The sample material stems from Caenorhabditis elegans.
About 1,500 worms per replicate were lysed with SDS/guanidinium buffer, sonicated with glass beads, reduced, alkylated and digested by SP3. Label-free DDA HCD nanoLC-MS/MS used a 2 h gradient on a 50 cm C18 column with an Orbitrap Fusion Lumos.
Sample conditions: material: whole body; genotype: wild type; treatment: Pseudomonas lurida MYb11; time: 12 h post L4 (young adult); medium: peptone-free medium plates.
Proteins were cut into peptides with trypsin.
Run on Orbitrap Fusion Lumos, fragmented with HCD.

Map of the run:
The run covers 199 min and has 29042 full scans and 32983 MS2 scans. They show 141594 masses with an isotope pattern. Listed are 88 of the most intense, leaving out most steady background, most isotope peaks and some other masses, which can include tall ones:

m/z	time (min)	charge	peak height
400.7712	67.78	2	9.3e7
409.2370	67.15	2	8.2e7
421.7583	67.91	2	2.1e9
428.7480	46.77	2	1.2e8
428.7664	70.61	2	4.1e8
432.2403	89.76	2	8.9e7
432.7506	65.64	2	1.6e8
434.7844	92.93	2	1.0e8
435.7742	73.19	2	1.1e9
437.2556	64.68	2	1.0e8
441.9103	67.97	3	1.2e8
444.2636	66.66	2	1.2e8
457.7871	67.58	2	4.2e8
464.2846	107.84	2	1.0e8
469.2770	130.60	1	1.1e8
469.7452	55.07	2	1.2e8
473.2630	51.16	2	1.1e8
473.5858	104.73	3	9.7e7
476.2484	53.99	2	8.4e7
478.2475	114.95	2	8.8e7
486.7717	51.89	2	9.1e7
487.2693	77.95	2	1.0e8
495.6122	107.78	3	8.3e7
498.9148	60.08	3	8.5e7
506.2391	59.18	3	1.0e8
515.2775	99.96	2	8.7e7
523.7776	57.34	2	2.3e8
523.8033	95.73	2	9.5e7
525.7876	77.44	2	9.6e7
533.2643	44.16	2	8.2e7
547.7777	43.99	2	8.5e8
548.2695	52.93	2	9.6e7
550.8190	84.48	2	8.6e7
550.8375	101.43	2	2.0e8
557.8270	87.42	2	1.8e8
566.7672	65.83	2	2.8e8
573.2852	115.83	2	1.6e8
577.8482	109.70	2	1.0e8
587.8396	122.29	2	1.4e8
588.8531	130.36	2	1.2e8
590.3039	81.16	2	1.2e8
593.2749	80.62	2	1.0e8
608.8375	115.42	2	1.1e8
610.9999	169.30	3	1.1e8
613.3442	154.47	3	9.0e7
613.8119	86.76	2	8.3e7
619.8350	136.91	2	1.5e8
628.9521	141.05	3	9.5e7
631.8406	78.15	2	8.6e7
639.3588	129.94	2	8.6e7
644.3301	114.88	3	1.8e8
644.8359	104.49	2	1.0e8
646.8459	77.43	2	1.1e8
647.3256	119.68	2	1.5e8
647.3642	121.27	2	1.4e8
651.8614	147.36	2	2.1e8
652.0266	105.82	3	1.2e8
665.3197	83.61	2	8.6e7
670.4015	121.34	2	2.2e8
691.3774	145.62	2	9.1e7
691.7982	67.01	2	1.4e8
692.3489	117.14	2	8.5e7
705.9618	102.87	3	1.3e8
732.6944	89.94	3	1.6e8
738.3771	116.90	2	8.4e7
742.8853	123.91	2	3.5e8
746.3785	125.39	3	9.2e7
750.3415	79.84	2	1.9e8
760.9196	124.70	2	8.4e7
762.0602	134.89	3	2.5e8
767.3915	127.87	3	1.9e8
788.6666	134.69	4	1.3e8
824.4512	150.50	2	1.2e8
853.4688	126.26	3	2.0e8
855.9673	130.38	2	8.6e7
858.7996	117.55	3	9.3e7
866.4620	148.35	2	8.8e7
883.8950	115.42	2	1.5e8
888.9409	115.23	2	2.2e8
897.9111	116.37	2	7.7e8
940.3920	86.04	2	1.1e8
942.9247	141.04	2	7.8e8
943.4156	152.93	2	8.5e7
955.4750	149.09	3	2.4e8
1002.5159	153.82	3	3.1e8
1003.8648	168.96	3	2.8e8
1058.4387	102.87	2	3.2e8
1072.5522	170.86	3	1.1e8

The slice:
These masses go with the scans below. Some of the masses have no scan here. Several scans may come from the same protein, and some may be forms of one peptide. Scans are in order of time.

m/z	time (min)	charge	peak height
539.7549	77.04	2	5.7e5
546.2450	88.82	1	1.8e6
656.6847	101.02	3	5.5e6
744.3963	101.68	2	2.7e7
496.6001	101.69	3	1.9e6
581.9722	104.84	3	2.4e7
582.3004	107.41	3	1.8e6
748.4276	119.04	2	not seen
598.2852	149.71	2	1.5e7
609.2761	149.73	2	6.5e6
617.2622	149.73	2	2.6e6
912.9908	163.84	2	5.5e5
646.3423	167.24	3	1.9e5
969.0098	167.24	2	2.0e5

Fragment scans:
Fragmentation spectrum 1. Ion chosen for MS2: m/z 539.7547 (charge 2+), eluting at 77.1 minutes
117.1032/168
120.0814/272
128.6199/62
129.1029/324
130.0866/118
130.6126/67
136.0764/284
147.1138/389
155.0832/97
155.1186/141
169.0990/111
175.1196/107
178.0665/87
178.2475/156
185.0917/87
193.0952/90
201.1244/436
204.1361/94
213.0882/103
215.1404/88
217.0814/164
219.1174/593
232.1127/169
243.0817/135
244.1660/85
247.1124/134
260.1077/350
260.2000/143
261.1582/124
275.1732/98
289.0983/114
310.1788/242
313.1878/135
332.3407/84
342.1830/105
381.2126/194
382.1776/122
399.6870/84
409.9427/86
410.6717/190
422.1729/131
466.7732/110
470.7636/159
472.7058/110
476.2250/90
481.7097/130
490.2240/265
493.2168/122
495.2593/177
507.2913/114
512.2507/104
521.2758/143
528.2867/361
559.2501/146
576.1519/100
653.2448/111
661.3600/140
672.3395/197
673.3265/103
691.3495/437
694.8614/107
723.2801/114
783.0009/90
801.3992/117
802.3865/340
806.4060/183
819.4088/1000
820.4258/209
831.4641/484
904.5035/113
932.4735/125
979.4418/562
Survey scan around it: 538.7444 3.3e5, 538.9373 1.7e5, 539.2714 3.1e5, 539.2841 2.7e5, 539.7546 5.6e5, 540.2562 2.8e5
Fragment annotation:
120.08 imm(F)
129.10 y1-18
130.09 y1-17
136.08 imm(Y)
147.11 y1
232.11 a2
260.11 b2
310.18 y2
381.21 y3
382.18 int YFA
481.71 y7-17^2+
490.22 y7^2+
528.29 y4
691.35 y5
802.39 y6-17
819.41 y6
979.44 y7
First choice: VC[Carbamidomethyl]QYFAYK 0.99

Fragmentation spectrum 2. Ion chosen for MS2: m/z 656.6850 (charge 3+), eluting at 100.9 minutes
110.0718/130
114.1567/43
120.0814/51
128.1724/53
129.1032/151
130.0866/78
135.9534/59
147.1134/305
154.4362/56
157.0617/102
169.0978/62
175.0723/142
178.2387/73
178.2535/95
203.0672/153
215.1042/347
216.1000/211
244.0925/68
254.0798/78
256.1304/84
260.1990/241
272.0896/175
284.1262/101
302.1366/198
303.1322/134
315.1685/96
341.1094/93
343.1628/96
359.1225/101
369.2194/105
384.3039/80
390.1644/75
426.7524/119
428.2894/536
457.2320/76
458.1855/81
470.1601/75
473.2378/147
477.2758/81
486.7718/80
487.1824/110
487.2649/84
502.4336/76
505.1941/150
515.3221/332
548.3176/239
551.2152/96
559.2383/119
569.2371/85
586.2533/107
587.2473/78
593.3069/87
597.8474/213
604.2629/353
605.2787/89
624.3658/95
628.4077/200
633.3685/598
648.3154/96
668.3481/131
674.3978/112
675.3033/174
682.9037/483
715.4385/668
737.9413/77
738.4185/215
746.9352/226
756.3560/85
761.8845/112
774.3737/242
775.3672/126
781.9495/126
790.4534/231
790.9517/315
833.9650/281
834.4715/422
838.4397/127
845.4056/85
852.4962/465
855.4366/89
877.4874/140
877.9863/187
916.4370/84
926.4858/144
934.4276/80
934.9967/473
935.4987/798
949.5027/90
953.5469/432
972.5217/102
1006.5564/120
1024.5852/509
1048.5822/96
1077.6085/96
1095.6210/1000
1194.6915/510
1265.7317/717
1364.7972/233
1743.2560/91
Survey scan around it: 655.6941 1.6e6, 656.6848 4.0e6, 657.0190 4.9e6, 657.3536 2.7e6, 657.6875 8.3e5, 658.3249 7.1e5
Fragment annotation:
110.07 imm(H)
129.10 y1-18
130.09 y1-17
147.11 y1
157.06 int SS-18
169.10 int PA
175.07 int SS
203.07 int N[Deamidated]S
215.10 b2
216.10 int SQ
256.13 int SPA
260.20 y2
284.13 b3-18
302.14 b3
303.13 int SSQ
315.17 int SQV
390.16 int SSSQ
426.75 y8^2+
428.29 y4
458.19 b5-18
477.28 y9^2+
515.32 y5
548.32 y11^2+
586.25 b6-18
597.85 y12^2+
604.26 b6
624.37 y13-18^2+
628.41 y6
633.37 y13^2+
682.90 y14^2+
715.44 y7
738.42 y15-17^2+
746.94 y15^2+
756.36 b8-18
761.88 b16-18^2+
774.37 b8
790.45 y16^2+
790.95 y16^2+ isotope
833.97 y17^2+
834.47 y17^2+ isotope
852.50 y8
877.49 y18^2+
877.99 y18^2+ isotope
926.49 y19-17^2+
935.00 y19^2+
935.50 y19^2+ isotope
953.55 y9
1024.59 y10
1077.61 y11-18
1095.62 y11
1194.69 y12
1265.73 y13
1364.80 y14
First choice: VN[Deamidated]SSSQVAVAATHSLSPALK 0.99

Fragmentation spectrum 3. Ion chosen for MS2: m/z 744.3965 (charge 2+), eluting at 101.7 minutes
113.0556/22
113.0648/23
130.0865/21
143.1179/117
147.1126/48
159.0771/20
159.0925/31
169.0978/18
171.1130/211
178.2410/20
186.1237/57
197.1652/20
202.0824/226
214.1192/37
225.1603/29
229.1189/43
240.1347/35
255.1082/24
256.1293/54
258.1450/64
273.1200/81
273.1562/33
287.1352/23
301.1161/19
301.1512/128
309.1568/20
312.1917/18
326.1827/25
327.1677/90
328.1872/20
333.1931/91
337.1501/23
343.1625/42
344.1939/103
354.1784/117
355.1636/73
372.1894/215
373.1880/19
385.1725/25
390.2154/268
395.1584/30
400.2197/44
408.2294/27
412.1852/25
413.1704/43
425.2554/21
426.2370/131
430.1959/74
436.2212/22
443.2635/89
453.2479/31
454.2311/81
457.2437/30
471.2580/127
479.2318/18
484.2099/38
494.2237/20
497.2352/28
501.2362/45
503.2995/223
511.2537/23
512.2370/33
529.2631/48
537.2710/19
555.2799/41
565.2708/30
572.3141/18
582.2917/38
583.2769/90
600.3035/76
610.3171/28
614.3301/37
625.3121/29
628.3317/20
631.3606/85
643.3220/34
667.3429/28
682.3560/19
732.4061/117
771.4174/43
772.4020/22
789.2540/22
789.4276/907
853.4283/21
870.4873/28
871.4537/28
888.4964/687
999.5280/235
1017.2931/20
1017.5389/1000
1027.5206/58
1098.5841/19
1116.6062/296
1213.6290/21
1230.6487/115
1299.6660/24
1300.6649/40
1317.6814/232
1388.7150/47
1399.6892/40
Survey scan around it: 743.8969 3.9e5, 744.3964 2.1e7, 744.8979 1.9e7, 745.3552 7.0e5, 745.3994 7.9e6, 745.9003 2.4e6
Fragment annotation:
130.09 y1-17
143.12 a2
147.11 y1
159.08 int AS
159.09 imm(W)
171.11 b2
186.12 int NV-28
202.08 int SN
214.12 int NV
229.12 int VE
240.13 b3-18
255.11 int ASN-18
258.15 b3
273.12 int ASN
287.14 int GTQ
301.15 int SNV
328.19 int VEV
333.19 y2
343.16 int NVE
344.19 a4
354.18 b4-18
355.16 b4-17
372.19 b4
373.19 y3-17
390.22 y3
400.22 int GTQL
430.20 int SNVE
443.26 a5
453.25 b5-18
454.23 b5-17
471.26 b5
503.30 y4
582.29 b6-18
583.28 b6-17
600.30 b6
614.33 y5-17
631.36 y5
732.41 y6
771.42 y7-18
772.40 y7-17
789.43 y7
870.49 y8-18
888.50 y8
999.53 y9-18
1017.54 y9
1098.58 b11
1116.61 y10
1213.63 y11-17
1230.65 y11
1299.67 y12-18
1300.66 y12-17
1317.68 y12
1388.72 y13
First choice: VASNVEVGTQLGWK 0.99

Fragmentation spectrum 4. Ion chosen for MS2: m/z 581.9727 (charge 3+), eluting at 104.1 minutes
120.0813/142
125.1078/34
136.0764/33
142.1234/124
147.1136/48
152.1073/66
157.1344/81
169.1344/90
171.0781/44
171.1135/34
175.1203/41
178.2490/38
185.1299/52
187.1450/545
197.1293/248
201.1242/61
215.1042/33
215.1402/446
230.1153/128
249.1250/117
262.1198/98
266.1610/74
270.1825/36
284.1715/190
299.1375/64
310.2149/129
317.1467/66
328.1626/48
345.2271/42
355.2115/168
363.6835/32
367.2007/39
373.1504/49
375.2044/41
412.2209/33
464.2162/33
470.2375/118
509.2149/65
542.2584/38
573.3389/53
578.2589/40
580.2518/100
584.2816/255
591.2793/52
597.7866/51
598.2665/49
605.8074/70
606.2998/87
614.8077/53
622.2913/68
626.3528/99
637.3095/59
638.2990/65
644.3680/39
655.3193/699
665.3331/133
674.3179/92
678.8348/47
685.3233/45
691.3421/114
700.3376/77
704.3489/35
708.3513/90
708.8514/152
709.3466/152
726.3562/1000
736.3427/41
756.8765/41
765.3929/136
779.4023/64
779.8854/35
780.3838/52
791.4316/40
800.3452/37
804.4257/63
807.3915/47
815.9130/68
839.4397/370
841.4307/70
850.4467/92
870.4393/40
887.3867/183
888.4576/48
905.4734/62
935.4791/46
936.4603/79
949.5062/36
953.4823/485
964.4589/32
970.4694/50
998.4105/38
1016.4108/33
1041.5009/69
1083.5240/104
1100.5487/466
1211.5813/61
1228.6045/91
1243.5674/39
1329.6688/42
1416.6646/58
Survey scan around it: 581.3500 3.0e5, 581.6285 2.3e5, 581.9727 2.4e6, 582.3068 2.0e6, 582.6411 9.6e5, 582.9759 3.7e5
Fragment annotation:
120.08 imm(F)
147.11 y1
157.13 int LA-28
185.13 int LA
187.15 a2
197.13 b2-18
201.12 int LS
215.14 b2
230.12 int TQ
262.12 int FN
266.16 y2-18
284.17 y2
299.14 int STQ-18
310.21 b3-18
317.15 int STQ
328.16 y6^2+
355.21 y3
363.68 y7^2+
375.20 int FNL
464.22 int STQF
470.24 y4
542.26 y10-17^2+
584.28 y5
605.81 y11-18^2+
606.30 y11-17^2+
614.81 y11^2+
626.35 b6-18
637.31 y6-18
638.30 y6-17
644.37 b6
655.32 y6
665.33 y12^2+
700.34 y13-17^2+
708.35 y7-18
708.85 y13^2+
709.35 y13^2+ isotope
726.36 y7
756.88 y14-17^2+
765.39 y14^2+
791.43 b7
807.39 y15-17^2+
815.91 y15^2+
839.44 y8
888.46 b8-17
905.47 b8
935.48 y9-18
936.46 y9-17
953.48 y9
1083.52 y10-17
1100.55 y10
1211.58 y11-17
1228.60 y11
1329.67 y12
First choice: LTLSTQFNLAANDAHK 0.99

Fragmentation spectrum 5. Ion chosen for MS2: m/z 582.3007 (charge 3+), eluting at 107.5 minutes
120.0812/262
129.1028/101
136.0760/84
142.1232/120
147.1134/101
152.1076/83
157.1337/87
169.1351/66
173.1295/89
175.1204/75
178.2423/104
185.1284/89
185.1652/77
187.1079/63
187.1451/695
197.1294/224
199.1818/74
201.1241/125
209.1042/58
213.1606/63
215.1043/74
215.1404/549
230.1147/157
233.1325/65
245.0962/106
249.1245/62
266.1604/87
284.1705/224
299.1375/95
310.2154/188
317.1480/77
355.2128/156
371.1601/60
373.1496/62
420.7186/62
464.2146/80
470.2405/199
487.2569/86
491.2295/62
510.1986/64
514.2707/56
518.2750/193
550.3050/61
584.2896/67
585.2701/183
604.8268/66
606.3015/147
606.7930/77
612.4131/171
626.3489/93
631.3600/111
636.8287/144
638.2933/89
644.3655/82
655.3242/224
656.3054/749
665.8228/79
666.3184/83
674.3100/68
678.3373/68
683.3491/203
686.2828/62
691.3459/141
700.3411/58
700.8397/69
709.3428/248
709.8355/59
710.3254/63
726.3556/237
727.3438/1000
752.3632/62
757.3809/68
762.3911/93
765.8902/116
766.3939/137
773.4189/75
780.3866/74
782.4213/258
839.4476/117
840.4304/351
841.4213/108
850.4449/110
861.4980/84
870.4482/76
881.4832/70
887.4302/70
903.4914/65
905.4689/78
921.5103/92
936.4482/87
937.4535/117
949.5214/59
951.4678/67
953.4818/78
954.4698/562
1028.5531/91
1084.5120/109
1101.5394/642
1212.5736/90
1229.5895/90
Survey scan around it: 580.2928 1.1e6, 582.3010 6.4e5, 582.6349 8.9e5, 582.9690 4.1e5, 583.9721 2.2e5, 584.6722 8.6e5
Against scan 4, the neutral mass is about 0.98 Da heavier. The peaks in common include that scan's b2, b6, b8, y1, y2, y3 and y4. Shifted by that mass: scan 4's y5 to 585.27, y6 to 656.31, y7 to 727.34, y8 to 840.43, y9 to 954.47.
Fragment annotation:
120.08 imm(F)
129.10 y1-18
147.11 y1
157.13 int LA-28
173.13 int LS-28
185.13 int LA
187.15 a2
197.13 b2-18
201.12 int LS
209.10 int AH
215.14 b2
230.11 int TQ
266.16 y2-18
284.17 y2
299.14 int STQ-18
310.22 b3-18
317.15 int STQ
355.21 y3
420.72 y8^2+
464.21 int STQF
470.24 y4
491.23 int TQFN
585.27 y5
606.30 y11-18^2+
606.79 y11-17^2+
626.35 b6-18
638.29 y6-18
644.37 b6
656.31 y6
665.82 y12^2+
666.32 y12^2+ isotope
700.34 y13-18^2+
700.84 y13-17^2+
709.34 y13^2+
710.33 y7-17
727.34 y7
757.38 y14-17^2+
765.89 y14^2+
766.39 y14^2+ isotope
773.42 b7-18
840.43 y8
905.47 b8
936.45 y9-18
937.45 y9-17
954.47 y9
1084.51 y10-17
1101.54 y10
1212.57 y11-17
1229.59 y11
First choice: LTLSTQFNLAAN[Deamidated]DAHK 0.98

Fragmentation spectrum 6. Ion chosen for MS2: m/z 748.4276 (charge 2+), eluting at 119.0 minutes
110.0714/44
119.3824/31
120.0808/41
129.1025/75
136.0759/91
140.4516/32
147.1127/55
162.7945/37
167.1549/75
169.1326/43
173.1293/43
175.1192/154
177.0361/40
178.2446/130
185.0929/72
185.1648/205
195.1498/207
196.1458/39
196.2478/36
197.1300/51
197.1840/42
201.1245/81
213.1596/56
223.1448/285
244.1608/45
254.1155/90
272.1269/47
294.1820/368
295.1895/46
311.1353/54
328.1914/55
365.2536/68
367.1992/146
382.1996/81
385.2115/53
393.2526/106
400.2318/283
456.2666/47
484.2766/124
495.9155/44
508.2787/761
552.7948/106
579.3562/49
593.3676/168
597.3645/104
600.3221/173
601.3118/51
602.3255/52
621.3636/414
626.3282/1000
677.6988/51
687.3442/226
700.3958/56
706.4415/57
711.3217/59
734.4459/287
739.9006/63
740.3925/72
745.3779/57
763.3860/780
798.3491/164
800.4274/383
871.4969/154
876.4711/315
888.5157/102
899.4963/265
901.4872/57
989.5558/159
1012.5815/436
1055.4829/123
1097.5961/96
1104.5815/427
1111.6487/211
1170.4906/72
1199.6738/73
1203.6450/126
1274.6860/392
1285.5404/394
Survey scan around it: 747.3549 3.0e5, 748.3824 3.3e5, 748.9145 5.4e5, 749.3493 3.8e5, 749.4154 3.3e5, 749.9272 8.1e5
Fragment annotation:
175.12 y1
185.09 b2
254.12 b3-18
272.13 b3
367.20 b4-18
385.21 b4
484.28 b5
579.36 b6-18
597.36 b6
687.34 y7
800.43 y8
899.50 y9
1012.58 y10
1111.65 y11
First choice: SPSLVLVISGSPSPR 0.99

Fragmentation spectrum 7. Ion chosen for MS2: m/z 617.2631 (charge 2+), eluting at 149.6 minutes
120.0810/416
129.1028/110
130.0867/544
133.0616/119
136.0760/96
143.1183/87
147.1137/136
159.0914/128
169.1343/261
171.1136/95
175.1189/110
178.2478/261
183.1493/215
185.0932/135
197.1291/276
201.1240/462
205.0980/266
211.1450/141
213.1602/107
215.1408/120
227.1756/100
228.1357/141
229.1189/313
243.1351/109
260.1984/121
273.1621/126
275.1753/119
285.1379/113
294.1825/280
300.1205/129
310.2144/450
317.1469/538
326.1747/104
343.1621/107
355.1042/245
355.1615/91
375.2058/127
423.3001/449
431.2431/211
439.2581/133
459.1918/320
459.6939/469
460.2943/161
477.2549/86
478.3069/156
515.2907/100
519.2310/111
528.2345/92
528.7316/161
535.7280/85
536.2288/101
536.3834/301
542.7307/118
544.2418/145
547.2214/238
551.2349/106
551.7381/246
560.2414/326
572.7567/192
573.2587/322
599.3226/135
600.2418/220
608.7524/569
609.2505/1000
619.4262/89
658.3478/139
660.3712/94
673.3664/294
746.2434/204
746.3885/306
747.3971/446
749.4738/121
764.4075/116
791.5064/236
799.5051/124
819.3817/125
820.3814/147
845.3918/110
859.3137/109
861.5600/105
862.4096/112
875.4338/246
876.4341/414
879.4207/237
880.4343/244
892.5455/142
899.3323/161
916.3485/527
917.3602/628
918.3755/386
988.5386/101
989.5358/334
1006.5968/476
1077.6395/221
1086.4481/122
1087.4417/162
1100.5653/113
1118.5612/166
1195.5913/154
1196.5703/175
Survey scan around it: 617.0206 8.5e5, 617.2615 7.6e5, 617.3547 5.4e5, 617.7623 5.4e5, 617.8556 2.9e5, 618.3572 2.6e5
Fragment annotation:
120.08 imm(F)
133.06 y1
205.10 b2
300.12 y3-17
317.15 y3
375.21 b4
599.32 b6-18
608.75 parent-17^2+
746.24 y6
746.39 b7-18
764.41 b7
899.33 y8-17
916.35 y8
1086.45 y10
First choice: FGLGLEFDPSN + a potassium ion in place of a proton (+37.956 Da) (site open) 0.90

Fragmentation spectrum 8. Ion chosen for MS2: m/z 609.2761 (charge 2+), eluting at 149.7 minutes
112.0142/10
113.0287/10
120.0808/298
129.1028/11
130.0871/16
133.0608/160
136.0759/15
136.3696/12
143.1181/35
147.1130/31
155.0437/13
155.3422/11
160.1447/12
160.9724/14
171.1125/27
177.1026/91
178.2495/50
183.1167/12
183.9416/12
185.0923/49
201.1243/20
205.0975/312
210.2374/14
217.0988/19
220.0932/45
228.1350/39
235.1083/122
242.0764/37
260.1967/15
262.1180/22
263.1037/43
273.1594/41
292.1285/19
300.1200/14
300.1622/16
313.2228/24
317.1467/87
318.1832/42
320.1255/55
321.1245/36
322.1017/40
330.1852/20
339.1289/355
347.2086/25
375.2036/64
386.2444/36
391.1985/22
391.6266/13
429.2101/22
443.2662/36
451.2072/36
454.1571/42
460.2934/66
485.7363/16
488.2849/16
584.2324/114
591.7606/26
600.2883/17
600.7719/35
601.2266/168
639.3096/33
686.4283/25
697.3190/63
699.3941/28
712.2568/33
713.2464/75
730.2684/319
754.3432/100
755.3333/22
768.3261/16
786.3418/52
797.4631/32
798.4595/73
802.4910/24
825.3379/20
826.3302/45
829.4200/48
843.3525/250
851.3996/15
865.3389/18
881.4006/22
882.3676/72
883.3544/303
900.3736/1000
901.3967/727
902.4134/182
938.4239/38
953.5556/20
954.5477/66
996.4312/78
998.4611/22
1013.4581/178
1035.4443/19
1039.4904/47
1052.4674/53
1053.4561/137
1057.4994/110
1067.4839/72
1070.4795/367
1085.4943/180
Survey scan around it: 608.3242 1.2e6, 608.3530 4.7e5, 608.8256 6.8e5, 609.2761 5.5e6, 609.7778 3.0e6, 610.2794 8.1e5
Relative to scan 7, the neutral mass is about 15.97 Da lighter. The peaks in common include scan 7's b2, b4, y1 and y3. Moved by the same mass: that scan's y6 to 730.27, y8 to 900.37, y10 to 1070.48.
Fragment annotation:
120.08 imm(F)
133.06 y1
143.12 int GL-28
171.11 int GL
177.10 a2
185.09 int PS
205.10 b2
220.09 y2
228.14 int GLG
300.12 y3-17
317.15 y3
318.18 b3
322.10 int D[Cation:Na]PS
347.21 a4
375.20 b4
454.16 y4
460.29 a5
488.28 b5
601.23 y5
712.26 y6-18
713.25 y6-17
730.27 y6
825.34 y7-18
826.33 y7-17
843.35 y7
882.37 y8-18
883.35 y8-17
900.37 y8
996.43 y9-17
998.46 b9
1013.46 y9
1052.47 y10-18
1053.46 y10-17
1057.50 a10
1067.48 b10-18
1070.48 y10
1085.49 b10
First choice: FGLGLEFDPSN and a sodium ion in place of a proton (+21.982 Da), position not fixed by the fragments 0.90

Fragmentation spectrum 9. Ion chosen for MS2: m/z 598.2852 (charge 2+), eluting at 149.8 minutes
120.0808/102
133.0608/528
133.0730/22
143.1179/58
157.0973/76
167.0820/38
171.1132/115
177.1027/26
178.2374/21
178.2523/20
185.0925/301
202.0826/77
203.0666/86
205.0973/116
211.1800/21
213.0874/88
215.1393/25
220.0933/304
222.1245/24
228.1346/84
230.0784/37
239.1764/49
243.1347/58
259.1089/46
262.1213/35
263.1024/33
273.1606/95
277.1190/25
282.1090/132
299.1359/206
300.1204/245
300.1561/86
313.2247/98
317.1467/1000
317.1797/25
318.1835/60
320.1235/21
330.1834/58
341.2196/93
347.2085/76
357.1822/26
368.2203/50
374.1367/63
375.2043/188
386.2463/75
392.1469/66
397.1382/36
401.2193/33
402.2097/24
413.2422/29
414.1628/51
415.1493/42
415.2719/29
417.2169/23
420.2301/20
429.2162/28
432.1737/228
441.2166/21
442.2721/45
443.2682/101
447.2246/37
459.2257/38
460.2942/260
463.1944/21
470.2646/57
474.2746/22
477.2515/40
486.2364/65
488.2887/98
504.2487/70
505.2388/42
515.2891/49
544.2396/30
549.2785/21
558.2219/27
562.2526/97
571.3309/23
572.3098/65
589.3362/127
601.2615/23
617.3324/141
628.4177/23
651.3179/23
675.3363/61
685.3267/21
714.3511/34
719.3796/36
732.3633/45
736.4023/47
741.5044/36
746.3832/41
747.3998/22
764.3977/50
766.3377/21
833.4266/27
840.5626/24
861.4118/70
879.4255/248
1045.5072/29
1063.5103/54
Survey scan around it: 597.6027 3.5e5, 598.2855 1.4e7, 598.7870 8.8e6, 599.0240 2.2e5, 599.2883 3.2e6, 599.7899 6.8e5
Against scan 8, this peptide measures about 21.98 Da lighter. The peaks in common include scan 8's b2, b3, b4, b5, y1, y2 and y3. Shifted by that mass: that scan's b10 to 1063.51, y4 to 432.17.
Fragment annotation:
120.08 imm(F)
133.06 y1
143.12 int GL-28
157.10 int PS-28
167.08 int PS-18
171.11 int GL
177.10 a2
185.09 int PS
202.08 y2-18
203.07 y2-17
205.10 b2
213.09 int DP
215.14 int LE-28
220.09 y2
228.13 int GLG
243.13 int LE
259.11 int EF-18
263.10 int FD
277.12 int EF
299.14 y3-18
300.12 y3-17
300.16 int GLE
317.15 y3
318.18 b3
341.22 int GLGL
347.21 a4
374.14 int EFD-18
375.20 b4
392.15 int EFD
413.24 int LGLE
414.16 y4-18
415.15 y4-17
432.17 y4
447.22 int GLEF
460.29 a5
488.29 b5
589.34 a6
617.33 b6
736.40 a7
746.38 b7-18
764.40 b7
861.41 b8-18
879.43 b8
1045.51 b10-18
1063.51 b10
First choice: FGLGLEFDPSN 0.99

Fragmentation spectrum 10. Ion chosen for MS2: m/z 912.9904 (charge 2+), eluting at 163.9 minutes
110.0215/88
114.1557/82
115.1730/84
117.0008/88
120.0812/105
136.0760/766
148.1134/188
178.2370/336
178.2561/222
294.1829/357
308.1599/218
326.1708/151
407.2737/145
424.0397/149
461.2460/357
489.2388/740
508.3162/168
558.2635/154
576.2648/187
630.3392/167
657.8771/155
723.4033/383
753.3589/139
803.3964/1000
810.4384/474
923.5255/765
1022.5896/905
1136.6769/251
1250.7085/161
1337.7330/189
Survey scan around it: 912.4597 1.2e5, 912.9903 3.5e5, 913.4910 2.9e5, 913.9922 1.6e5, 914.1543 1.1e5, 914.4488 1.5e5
Fragment annotation:
120.08 imm(F)
136.08 imm(Y)
294.18 y2
308.16 b3-18
326.17 b3
489.24 b4
508.32 y4
558.26 b5-18
576.26 b5
723.40 y7
803.40 b7
810.44 y8
923.53 y9
1022.59 y10
First choice: [Gln->pyro-Glu]-QTLYSNIVLSGGTTLFK 0.99

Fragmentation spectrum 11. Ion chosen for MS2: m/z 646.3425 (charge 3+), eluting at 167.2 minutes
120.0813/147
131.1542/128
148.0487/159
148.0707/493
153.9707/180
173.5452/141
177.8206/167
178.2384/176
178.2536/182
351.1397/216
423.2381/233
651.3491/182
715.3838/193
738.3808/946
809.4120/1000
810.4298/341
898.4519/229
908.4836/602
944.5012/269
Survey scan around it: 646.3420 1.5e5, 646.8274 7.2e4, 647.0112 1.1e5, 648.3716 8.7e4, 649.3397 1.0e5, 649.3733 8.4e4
Fragment annotation:
120.08 imm(F)
423.24 y3
651.35 y5
715.38 b6
738.38 y6
809.41 y7
898.45 b9-18
908.48 y8
First choice: NSLTWIGGSIVASLDTFR 0.90

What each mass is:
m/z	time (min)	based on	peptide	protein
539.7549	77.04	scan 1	VC[Carbamidomethyl]QYFAYK	elc-1
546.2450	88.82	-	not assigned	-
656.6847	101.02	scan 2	VN[Deamidated]SSSQVAVAATHSLSPALK	vdac-1
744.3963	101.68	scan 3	VASNVEVGTQLGWK	vdac-1
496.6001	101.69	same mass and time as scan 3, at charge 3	VASNVEVGTQLGWK	vdac-1
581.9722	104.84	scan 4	LTLSTQFNLAANDAHK	vdac-1
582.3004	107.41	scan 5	LTLSTQFNLAAN[Deamidated]DAHK	vdac-1
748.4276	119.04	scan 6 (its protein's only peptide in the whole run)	SPSLVLVISGSPSPR	spch-3 (rests on one peptide)
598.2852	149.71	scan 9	FGLGLEFDPSN	vdac-1
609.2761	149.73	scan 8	FGLGLEFDPSN + a sodium ion in place of a proton (+21.982 Da) (site open)	vdac-1
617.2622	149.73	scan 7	FGLGLEFDPSN and a potassium ion in place of a proton (+37.956 Da), position not fixed by the fragments	vdac-1
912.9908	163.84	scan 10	[Gln->pyro-Glu]-QTLYSNIVLSGGTTLFK	arp-1
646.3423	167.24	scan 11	NSLTWIGGSIVASLDTFR	arp-1
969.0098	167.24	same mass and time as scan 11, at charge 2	NSLTWIGGSIVASLDTFR	arp-1

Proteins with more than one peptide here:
- Scans 2, 3, 4, 5, 7, 8 and 9: 4 peptides of Probable voltage-dependent anion-selective channel (vdac-1, Q21752). These scans cover residues 198-211 and 237-283 of its 283 residues.
- Scans 10 and 11: 2 peptides of Actin (arp-1, Q9NA98). These scans cover residues 290-306 and 335-352 of its 374 residues.